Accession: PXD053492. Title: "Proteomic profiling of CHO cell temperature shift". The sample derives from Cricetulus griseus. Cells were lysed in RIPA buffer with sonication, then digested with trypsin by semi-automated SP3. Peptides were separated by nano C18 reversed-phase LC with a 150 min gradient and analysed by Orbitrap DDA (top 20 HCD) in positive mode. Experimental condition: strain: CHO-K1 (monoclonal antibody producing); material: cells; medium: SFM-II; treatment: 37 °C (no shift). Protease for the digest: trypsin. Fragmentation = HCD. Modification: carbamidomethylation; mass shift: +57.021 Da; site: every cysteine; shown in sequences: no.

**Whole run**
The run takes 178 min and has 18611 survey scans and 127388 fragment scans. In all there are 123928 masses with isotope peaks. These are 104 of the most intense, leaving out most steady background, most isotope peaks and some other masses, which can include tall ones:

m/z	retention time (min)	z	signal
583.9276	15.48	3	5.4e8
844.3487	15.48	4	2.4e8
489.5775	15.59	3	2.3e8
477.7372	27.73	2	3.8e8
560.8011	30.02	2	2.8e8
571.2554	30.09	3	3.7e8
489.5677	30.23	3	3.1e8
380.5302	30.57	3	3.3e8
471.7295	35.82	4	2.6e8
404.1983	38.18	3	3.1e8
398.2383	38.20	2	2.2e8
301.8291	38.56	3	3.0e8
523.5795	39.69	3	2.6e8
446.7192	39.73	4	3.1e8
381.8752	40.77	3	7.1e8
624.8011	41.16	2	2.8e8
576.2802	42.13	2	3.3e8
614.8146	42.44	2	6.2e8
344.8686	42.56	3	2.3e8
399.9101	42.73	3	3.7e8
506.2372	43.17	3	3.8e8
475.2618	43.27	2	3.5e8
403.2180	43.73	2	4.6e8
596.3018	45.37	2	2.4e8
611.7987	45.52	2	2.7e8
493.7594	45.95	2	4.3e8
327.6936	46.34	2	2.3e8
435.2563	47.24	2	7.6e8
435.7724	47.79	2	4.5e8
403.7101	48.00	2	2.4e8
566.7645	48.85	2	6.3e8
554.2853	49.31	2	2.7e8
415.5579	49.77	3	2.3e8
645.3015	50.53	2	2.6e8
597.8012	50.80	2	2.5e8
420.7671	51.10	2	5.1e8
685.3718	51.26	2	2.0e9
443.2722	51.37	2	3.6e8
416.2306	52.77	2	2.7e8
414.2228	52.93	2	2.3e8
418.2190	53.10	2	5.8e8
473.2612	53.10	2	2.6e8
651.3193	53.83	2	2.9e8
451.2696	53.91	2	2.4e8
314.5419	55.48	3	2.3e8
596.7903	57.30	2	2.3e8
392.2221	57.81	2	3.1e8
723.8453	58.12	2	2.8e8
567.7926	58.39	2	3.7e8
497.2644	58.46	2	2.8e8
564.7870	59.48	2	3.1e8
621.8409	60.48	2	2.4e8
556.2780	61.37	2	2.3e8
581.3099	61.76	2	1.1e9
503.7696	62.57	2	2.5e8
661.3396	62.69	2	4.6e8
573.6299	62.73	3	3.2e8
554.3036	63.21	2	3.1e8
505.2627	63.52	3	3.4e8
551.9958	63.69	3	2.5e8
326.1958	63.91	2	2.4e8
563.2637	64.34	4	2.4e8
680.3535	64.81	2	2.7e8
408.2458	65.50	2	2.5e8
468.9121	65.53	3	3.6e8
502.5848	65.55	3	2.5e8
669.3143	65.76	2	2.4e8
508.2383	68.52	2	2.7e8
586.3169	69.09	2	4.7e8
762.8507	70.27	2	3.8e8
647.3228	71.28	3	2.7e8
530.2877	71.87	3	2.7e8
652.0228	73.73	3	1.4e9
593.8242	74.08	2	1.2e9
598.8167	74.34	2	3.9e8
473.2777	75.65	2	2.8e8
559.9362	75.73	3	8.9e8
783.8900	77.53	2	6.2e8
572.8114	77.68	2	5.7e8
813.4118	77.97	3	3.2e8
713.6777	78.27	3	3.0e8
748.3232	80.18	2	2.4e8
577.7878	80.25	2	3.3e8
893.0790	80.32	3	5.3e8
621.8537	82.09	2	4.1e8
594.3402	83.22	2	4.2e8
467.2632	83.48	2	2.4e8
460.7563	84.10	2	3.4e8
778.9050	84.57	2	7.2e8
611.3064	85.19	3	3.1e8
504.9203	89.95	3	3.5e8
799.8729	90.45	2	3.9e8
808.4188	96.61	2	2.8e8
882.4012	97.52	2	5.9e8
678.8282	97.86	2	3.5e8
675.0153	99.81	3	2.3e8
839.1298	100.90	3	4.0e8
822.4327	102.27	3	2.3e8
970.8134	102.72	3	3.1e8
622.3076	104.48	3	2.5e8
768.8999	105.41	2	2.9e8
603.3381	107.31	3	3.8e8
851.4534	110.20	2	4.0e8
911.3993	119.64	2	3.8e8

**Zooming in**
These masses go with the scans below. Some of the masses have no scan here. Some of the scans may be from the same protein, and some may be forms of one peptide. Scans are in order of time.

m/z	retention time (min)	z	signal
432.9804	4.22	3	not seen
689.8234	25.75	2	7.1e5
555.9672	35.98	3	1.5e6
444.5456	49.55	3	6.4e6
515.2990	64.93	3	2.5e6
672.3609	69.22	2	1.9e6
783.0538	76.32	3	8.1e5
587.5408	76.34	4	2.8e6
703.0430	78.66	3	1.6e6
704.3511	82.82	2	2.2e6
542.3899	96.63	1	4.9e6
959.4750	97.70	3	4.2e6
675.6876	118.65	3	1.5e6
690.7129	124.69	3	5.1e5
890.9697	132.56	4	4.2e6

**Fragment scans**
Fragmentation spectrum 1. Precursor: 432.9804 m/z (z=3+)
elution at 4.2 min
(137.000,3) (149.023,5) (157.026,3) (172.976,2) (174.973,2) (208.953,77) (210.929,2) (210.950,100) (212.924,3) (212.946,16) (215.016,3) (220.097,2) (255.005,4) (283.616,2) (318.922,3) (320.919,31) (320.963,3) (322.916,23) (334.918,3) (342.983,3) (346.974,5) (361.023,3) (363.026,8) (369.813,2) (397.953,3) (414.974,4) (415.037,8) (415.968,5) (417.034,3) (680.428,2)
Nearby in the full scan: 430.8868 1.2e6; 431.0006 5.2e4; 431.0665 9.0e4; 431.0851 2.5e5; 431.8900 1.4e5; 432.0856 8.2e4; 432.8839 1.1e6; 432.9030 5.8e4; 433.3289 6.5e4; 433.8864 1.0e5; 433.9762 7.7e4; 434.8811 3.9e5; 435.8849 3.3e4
Rank 1: no peptide assigned

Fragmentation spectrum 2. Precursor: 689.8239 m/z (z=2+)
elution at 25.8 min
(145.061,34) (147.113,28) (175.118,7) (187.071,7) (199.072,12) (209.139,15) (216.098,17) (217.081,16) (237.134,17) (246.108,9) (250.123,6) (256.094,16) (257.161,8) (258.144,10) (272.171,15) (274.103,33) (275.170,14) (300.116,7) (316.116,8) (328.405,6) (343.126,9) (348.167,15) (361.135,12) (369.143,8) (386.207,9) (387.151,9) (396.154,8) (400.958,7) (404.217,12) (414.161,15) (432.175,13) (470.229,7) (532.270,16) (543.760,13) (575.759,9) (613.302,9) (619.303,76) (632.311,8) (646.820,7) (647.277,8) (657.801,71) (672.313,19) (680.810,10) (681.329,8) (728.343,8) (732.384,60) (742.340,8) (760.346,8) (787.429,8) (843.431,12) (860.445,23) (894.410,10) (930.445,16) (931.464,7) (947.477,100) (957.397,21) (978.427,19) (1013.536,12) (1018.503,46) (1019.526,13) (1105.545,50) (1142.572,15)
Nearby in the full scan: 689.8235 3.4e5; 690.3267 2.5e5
Rank 1: SGESASQLSQEQK
ID confidence: 0.99
Labelled peaks:
  147.11 y1
  275.17 y2
  404.22 y3
  532.27 y4
  619.30 y5
  732.38 y6
  860.45 y7
  947.48 y8
  1105.55 y10
  145.06 b2
  274.10 b3
  361.14 b4
  432.18 b5
  760.35 b8
  257.16 y2-H2O
  258.14 y2-NH3
  386.21 y3-H2O
  930.45 y8-NH3
  256.09 b3-H2O
  343.13 b4-H2O
  414.16 b5-H2O
  742.34 b8-H2O
  246.11 a3
  187.07 internal-GE
  199.07 internal-ES-H2O
  216.10 internal-SQ
  217.08 internal-ES

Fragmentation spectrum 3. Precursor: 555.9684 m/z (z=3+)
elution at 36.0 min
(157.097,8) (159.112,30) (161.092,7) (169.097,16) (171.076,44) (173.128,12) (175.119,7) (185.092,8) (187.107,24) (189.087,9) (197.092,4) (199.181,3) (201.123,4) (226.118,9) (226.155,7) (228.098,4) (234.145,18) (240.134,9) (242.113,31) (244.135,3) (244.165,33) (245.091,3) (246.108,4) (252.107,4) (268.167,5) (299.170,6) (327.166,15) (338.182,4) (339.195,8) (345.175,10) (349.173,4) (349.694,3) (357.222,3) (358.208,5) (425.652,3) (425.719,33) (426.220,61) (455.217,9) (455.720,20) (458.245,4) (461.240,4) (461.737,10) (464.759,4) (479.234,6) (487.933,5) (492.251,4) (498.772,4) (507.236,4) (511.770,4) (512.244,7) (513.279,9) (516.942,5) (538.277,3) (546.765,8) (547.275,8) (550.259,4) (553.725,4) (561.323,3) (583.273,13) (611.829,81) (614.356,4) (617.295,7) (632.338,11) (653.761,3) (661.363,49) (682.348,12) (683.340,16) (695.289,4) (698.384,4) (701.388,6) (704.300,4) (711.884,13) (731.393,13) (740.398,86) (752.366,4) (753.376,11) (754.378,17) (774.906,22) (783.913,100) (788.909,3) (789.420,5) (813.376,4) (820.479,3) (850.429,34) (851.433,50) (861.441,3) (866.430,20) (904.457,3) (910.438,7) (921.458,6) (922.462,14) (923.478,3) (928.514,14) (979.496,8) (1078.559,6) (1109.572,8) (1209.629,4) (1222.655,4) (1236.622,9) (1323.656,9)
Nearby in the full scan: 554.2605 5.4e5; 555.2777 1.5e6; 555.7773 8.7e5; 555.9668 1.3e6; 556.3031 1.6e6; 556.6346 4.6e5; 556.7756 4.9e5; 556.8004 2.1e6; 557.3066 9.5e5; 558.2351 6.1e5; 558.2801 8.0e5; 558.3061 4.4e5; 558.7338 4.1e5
Rank 1: VSGTVISRPPGQENPK
ID confidence: 0.99
Labelled peaks:
  244.17 y2
  358.21 y3
  866.43 y8
  511.77 y9++
  1109.57 y10
  1222.66 y11
  611.83 y11++
  661.36 y12++
  740.40 y14++
  783.91 y15++
  187.11 b2
  345.18 b4
  226.16 y2-H2O
  752.37 y7-NH3
  731.39 y14-H2O++
  774.91 y15-H2O++
  169.10 b2-H2O
  226.12 b3-H2O
  327.17 b4-H2O
  159.11 a2
  173.13 internal-TV-CO
  201.12 internal-TV
  228.10 internal-SGT-H2O
  246.11 internal-SGT
  357.22 internal-ISR

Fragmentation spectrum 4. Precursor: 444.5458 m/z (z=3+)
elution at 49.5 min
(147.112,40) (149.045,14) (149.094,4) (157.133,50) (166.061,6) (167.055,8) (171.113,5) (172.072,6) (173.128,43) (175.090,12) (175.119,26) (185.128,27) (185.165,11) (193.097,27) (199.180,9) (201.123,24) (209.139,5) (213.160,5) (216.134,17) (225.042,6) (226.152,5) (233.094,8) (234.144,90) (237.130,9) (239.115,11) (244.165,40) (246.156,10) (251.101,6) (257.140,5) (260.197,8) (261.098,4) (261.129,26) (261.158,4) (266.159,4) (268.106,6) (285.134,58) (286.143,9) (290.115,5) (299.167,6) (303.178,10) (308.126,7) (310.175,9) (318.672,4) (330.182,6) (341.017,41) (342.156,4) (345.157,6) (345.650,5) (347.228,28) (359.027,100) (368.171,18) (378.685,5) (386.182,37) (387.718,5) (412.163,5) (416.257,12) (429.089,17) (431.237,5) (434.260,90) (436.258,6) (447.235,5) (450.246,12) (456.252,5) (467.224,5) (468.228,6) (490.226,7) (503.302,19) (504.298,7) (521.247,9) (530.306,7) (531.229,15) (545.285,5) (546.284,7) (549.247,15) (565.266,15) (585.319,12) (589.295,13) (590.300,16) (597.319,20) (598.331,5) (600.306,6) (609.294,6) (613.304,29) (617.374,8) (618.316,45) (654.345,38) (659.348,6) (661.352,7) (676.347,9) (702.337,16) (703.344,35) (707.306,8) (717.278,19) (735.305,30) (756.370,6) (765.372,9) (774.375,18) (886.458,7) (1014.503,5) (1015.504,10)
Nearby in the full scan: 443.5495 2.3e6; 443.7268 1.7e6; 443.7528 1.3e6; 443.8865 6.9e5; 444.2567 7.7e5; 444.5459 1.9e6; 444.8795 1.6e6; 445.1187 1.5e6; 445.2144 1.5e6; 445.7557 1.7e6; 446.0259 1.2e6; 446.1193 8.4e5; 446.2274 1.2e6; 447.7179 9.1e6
Rank 1: FHTYEGYSLSK
ID confidence: 0.99
Labelled peaks:
  147.11 y1
  234.14 y2
  347.23 y3
  434.26 y4
  597.32 y5
  299.17 y5++
  654.35 y6
  285.13 b2
  386.18 b3
  549.25 b4
  735.31 b6
  216.13 y2-H2O
  318.67 y6-H2O++
  765.37 y7-H2O
  368.17 b3-H2O
  531.23 b4-H2O
  257.14 a2
  521.25 a4
  290.12 internal-GYS-H2O
  308.13 internal-GYS

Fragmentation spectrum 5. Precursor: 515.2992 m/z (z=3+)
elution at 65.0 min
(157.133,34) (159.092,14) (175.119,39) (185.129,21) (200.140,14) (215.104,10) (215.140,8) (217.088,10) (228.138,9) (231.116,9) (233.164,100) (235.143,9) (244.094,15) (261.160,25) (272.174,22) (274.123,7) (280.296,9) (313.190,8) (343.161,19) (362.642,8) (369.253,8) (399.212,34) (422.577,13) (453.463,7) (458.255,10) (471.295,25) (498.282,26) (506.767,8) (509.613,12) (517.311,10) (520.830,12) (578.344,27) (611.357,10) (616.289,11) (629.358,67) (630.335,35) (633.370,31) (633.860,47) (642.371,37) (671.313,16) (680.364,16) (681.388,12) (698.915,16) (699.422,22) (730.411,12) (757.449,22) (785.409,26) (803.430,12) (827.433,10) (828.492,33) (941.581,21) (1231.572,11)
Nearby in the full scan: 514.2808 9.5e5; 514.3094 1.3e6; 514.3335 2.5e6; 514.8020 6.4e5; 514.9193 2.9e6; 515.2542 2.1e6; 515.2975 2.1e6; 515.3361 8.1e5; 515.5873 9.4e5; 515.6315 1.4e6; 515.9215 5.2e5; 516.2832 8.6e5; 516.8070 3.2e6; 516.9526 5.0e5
Rank 1: FLQDVLAKPQGTVK
ID confidence: 0.99
Labelled peaks:
  629.36 y6
  757.45 y7
  828.49 y8
  941.58 y9
  471.30 y9++
  520.83 y10++
  578.34 y11++
  642.37 y12++
  698.92 y13++
  261.16 b2
  611.36 y6-H2O
  633.37 y12-H2O++
  633.86 y12-NH3++
  498.28 b9-NH3++
  233.16 a2
  157.13 internal-LA-CO
  185.13 internal-LA
  200.14 internal-AK
  215.10 internal-DV
  244.09 internal-QD
  343.16 internal-QDV
  699.42 y13++ isotope

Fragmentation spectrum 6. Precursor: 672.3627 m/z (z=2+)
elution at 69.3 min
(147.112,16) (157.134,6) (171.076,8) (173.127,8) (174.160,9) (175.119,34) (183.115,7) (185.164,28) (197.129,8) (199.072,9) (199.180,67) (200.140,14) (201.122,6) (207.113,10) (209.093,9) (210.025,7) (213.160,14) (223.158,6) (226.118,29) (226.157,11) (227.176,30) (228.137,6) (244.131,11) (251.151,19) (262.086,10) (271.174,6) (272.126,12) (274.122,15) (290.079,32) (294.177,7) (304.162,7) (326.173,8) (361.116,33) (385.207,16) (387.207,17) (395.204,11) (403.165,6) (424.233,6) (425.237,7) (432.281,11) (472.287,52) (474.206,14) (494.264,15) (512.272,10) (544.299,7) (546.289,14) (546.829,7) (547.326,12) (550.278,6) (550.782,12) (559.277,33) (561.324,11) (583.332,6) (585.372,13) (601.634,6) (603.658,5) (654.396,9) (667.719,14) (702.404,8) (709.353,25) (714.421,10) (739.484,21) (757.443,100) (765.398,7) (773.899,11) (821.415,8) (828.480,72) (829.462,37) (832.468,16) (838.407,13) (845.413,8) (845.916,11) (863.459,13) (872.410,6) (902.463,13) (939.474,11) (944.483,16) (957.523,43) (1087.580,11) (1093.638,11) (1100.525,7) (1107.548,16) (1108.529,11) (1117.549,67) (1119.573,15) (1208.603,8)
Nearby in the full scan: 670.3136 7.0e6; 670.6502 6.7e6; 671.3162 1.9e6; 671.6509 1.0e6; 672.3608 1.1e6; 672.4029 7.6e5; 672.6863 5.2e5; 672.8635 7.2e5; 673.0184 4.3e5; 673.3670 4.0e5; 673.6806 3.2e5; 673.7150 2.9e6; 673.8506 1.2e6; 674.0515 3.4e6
Rank 1: ILCEAPVESVVK
ID confidence: 0.99
Labelled peaks:
  147.11 y1
  432.28 y4
  561.32 y5
  757.44 y7
  828.48 y8
  957.52 y9
  1117.55 y10
  559.28 y10++
  227.18 b2
  387.21 b3
  544.30 y5-NH3
  1100.53 y10-NH3
  550.28 y10-H2O++
  765.40 b7-H2O
  199.18 a2
  326.17 internal-PVE
  361.12 internal-CEA
  403.17 internal-LCE
  512.27 internal-PVESV

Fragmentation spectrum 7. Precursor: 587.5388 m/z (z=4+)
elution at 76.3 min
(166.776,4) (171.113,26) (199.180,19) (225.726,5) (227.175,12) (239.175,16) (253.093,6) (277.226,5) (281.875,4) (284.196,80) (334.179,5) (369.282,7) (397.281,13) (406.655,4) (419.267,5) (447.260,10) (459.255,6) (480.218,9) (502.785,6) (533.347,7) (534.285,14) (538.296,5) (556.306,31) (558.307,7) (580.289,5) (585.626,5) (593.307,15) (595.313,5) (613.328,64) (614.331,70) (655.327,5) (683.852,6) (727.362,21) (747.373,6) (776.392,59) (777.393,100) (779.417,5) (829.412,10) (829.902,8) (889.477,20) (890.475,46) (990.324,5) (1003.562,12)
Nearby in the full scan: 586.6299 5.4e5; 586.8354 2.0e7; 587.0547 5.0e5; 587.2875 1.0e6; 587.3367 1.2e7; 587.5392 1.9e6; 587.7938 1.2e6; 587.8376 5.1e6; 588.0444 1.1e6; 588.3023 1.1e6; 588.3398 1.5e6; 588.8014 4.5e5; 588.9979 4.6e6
Rank 1: DHINLPGFSGQNPLRGPNEER
ID confidence: 0.90
Labelled peaks:
  534.29 y9++
  655.33 y11++
  683.85 y12++
  727.36 y13++
  829.41 y15++
  585.63 y16+++
  253.09 b2
  480.22 b4
  593.31 b5
  747.37 b7

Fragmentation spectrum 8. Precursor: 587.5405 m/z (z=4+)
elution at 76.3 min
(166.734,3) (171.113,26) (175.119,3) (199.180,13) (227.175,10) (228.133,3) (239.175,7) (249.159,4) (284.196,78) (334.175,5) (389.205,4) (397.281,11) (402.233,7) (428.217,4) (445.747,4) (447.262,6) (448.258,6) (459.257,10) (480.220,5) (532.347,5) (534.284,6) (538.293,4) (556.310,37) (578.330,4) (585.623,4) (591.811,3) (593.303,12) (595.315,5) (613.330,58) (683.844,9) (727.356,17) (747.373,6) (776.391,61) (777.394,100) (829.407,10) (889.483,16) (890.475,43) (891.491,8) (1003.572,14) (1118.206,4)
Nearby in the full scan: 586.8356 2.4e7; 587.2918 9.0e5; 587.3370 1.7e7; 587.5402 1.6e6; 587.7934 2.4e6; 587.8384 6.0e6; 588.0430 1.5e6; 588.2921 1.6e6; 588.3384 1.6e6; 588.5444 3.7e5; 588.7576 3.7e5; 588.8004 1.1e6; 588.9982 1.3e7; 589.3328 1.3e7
Same precursor as scan 7 and at about the same time. Recurring here: that scan's b4, b5, b7, y9++, y12++, y13++, y15++ and y16+++.
Rank 1: DHINLPGFSGQNPLRGPNEER
ID confidence: 0.90
Labelled peaks:
  175.12 y1
  534.28 y9++
  683.84 y12++
  727.36 y13++
  829.41 y15++
  585.62 y16+++
  480.22 b4
  593.30 b5
  747.37 b7

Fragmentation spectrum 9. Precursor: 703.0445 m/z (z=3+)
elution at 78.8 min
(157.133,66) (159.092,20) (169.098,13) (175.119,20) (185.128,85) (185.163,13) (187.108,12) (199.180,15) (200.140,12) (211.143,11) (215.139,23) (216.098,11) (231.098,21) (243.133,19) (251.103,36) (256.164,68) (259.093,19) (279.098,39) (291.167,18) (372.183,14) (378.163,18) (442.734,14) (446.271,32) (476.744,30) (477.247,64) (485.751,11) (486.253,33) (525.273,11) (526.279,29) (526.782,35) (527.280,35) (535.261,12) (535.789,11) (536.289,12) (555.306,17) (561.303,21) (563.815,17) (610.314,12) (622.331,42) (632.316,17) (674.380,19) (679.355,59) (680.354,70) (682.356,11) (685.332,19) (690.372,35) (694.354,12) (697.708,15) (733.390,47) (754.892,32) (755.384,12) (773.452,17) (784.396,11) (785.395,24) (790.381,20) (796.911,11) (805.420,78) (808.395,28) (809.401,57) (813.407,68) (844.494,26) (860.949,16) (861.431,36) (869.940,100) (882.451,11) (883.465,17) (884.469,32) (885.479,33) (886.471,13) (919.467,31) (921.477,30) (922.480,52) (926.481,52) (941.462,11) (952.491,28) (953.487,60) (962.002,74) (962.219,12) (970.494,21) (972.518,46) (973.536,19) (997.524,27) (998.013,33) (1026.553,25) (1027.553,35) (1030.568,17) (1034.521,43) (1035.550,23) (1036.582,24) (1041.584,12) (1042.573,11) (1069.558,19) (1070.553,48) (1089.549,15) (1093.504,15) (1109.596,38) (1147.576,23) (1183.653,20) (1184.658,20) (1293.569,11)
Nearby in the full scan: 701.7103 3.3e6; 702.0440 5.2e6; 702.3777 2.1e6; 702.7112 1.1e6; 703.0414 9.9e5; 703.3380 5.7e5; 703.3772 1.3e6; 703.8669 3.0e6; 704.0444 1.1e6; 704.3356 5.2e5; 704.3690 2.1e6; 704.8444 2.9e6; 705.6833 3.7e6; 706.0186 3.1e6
Rank 1: LAALETEAAQHQAVIDGLTR
ID confidence: 0.99
Labelled peaks:
  175.12 y1
  446.27 y4
  561.30 y5
  674.38 y6
  773.45 y7
  844.49 y8
  1109.60 y10
  555.31 y10++
  690.37 y13++
  754.89 y14++
  805.42 y15++
  869.94 y16++
  926.48 y17++
  962.00 y18++
  997.52 y19++
  185.13 b2
  256.16 b3
  632.32 b12++
  796.91 y15-NH3++
  860.95 y16-H2O++
  861.43 y16-NH3++
  953.49 y18-NH3++
  157.13 a2
Probably mixed in: NSDRTPLVSVLLEGPPHSGK (3+), giving y3 291.17, y6 622.33, y7 679.36, b7 784.40, y8 808.40, b8 883.47, y9 921.48, b9 970.49, b10 1069.56

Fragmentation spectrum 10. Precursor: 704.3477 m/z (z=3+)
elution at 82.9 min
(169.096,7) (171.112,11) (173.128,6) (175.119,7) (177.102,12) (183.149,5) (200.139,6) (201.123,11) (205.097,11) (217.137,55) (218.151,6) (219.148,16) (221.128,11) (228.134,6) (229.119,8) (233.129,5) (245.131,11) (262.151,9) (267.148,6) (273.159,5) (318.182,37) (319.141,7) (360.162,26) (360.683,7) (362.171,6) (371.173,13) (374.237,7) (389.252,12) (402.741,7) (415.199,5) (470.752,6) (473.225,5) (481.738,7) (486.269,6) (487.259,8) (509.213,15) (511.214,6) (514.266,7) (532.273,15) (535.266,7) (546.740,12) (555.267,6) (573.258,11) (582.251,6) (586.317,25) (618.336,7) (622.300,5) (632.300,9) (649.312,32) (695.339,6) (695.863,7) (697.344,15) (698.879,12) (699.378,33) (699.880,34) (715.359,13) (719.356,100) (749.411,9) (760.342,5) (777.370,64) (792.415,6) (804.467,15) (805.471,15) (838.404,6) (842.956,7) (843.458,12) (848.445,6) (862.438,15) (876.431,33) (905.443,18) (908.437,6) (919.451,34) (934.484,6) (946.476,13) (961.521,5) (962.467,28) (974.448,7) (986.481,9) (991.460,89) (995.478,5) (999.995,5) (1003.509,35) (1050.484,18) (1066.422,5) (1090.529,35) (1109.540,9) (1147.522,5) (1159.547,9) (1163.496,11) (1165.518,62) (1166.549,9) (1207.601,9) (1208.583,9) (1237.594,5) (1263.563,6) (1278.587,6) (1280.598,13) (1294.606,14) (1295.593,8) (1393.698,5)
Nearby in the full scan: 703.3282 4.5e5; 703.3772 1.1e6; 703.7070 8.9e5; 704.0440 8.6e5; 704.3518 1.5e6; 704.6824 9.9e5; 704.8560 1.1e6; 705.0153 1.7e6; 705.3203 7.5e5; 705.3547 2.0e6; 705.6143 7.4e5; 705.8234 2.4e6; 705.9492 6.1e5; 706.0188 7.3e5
Rank 1: unassigned
Part of the spectrum fits: MIDMGFEPDVQK (2+), giving b2 245.13, b3 360.16, y3 374.24, y5 586.32, y6 715.36, y8 919.45, y10 1165.52

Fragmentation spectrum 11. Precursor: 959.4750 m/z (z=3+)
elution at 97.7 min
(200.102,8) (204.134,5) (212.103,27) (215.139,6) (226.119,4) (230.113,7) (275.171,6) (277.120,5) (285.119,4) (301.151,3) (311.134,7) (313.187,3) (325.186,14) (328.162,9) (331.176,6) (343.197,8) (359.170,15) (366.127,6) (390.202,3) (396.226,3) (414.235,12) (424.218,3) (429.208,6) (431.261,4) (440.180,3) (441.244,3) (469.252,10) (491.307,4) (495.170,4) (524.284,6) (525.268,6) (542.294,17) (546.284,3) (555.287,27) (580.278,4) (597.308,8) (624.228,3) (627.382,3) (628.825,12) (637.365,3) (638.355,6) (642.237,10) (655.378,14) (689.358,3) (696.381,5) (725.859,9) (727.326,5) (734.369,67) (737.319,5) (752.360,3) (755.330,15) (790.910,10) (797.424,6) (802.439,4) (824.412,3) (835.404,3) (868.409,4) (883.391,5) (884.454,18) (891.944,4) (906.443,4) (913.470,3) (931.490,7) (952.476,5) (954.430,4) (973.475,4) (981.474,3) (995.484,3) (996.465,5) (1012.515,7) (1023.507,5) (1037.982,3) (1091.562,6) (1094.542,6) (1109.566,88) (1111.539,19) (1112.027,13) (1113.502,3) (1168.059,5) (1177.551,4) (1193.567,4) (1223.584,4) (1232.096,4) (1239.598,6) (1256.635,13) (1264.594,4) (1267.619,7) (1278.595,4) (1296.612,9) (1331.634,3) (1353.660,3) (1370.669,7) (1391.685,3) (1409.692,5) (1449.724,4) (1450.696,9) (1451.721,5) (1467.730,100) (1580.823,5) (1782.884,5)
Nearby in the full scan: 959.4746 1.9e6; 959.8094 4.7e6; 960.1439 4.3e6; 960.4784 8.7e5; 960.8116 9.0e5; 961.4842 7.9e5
Rank 1: LTQAQIFEYSDIPNFPQSTVQGHAGK
ID confidence: 0.99
Labelled peaks:
  204.13 y2
  275.17 y3
  469.25 y5
  597.31 y6
  696.38 y7
  797.42 y8
  884.45 y9
  1012.52 y10
  1109.57 y11
  555.29 y11++
  1256.64 y12
  628.83 y12++
  1370.67 y13
  1467.73 y14
  734.37 y14++
  1580.82 y15
  790.91 y15++
  1782.88 y17
  891.94 y17++
  973.48 y18++
  1037.98 y19++
  1111.54 y20++
  1168.06 y21++
  1232.10 y22++
  1267.62 y23++
  1331.63 y24++
  215.14 b2
  343.20 b3
  414.24 b4
  542.29 b5
  655.38 b6
  802.44 b7
  931.49 b8
  1094.54 b9
  1296.61 b11
  1409.69 b12
  580.28 y6-NH3
  995.48 y10-NH3
  1091.56 y11-H2O
  546.28 y11-H2O++
  1239.60 y12-NH3
  1353.66 y13-NH3
  1449.72 y14-H2O
  1450.70 y14-NH3
  725.86 y14-NH3++
  1223.58 y22-NH3++
  325.19 b3-H2O
  396.23 b4-H2O
  524.28 b5-H2O
  525.27 b5-NH3
  637.37 b6-H2O
  638.36 b6-NH3
  913.47 b8-H2O
  1278.60 b11-H2O
  1391.69 b12-H2O
  627.38 a6
  200.10 internal-QA
  212.10 internal-PN
  226.12 internal-PQ
  230.11 internal-TQ
  277.12 internal-FE
  301.15 internal-TQA
  313.19 internal-AQI
  328.16 internal-QAQ
  359.17 internal-PNF
  366.13 internal-YSD
  390.20 internal-IFE
  429.21 internal-TQAQ
  440.18 internal-FEY
  441.24 internal-QAQI
  495.17 internal-EYSD

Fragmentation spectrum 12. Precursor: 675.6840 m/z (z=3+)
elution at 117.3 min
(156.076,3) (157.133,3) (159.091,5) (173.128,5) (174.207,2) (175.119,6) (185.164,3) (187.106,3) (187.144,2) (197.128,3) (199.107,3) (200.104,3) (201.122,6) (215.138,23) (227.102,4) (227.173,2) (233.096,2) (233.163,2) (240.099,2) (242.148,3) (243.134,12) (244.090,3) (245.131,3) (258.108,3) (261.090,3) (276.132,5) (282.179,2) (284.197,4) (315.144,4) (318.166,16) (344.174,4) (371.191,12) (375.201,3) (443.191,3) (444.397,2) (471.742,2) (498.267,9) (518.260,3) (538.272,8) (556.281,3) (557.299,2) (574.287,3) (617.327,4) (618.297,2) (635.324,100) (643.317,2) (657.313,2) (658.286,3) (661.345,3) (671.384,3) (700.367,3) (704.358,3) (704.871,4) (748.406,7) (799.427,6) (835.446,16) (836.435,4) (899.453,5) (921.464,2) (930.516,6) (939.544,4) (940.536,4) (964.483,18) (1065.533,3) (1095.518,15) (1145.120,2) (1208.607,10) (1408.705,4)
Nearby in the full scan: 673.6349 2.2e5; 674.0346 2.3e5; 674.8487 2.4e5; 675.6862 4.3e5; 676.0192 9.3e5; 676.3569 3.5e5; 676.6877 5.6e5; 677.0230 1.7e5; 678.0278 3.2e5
Rank 1: LEQFVSILMESIPPREH
ID confidence: 0.99
Labelled peaks:
  156.08 y1
  538.27 y4
  635.32 y5
  318.17 y5++
  748.41 y6
  835.45 y7
  964.48 y8
  1095.52 y9
  1208.61 y10
  661.35 y11++
  1408.71 y12
  704.87 y12++
  243.13 b2
  371.19 b3
  518.26 b4
  617.33 b5
  704.36 b6
  930.52 b8
  618.30 y5-NH3
  799.43 b7-H2O
  215.14 a2
  173.13 internal-SI-CO
  187.11 internal-VS
  201.12 internal-SI
  227.17 internal-IL
  233.10 internal-ME-CO
  240.10 internal-EQ-H2O
  245.13 internal-LM
  258.11 internal-EQ
  261.09 internal-ME
  276.13 internal-QF
  375.20 internal-QFV

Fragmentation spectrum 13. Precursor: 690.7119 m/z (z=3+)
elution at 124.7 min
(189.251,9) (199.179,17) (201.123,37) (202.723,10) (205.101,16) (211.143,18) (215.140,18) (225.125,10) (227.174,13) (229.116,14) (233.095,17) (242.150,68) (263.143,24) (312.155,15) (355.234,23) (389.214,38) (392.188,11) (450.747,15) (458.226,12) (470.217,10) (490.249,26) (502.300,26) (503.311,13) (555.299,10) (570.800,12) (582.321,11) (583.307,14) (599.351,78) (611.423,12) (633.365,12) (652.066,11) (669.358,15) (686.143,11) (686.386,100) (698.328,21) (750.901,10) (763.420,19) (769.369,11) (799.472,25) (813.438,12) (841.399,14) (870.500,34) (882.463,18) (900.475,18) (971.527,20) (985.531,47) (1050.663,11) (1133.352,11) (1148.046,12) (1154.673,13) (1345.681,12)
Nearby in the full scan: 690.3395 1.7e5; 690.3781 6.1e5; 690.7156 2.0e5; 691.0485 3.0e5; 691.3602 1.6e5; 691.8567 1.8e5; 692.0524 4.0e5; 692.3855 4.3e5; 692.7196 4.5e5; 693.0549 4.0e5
Rank 1: IQIFPVDSAIDAISPLNQK selected as M+1
ID confidence: 0.99
Labelled peaks:
  389.21 y3
  686.39 y6
  799.47 y7
  870.50 y8
  985.53 y9
  242.15 b2
  355.23 b3
  502.30 b4
  599.35 b5
  813.44 b7
  900.48 b8
  971.53 b9
  669.36 y6-NH3
  225.13 b2-NH3
  582.32 b5-NH3
  882.46 b8-H2O
  201.12 internal-IS
  211.14 internal-PL
  229.12 internal-ID
  312.16 internal-PVD
  583.31 internal-PVDSAI

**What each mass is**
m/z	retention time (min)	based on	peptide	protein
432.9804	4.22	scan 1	unknown	-
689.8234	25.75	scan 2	SGESASQLSQEQK	Ppp1r21
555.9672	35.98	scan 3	VSGTVISRPPGQENPK	Dars2
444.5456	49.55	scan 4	FHTYEGYSLSK	Pnp
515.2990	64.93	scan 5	FLQDVLAKPQGTVK	Dars2
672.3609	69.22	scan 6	ILCEAPVESVVK	Dars2
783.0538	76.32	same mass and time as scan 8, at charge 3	DHINLPGFSGQNPLRGPNEER	Pnp
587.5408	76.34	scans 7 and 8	DHINLPGFSGQNPLRGPNEER	Pnp
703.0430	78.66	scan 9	LAALETEAAQHQAVIDGLTR	Ppp1r21
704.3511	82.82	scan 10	unknown	-
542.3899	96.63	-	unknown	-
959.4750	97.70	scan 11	LTQAQIFEYSDIPNFPQSTVQGHAGK	Pnp
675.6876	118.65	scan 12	LEQFVSILMESIPPREH	Pnp
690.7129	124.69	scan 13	IQIFPVDSAIDAISPLNQK selected as M+1	Ppp1r21
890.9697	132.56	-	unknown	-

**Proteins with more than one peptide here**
- Scans 2, 9 and 13: 3 peptides of Protein phosphatase 1 regulatory subunit 21 (Ppp1r21, A0A9J7JSV8). These scans cover residues 93-105, 144-163 and 281-299 of its 780 residues.
- Scans 3, 5 and 6: 3 peptides of Aspartate--tRNA ligase, mitochondrial (Dars2, G3GZL2). These scans cover residues 103-130 and 352-365 of its 651 residues.
- Scans 4, 7, 8, 11 and 12: 4 peptides of Purine nucleoside phosphorylase (Pnp, A0A061ILE8). These scans cover residues 99-124, 142-152, 191-211 and 328-344 of its 344 residues.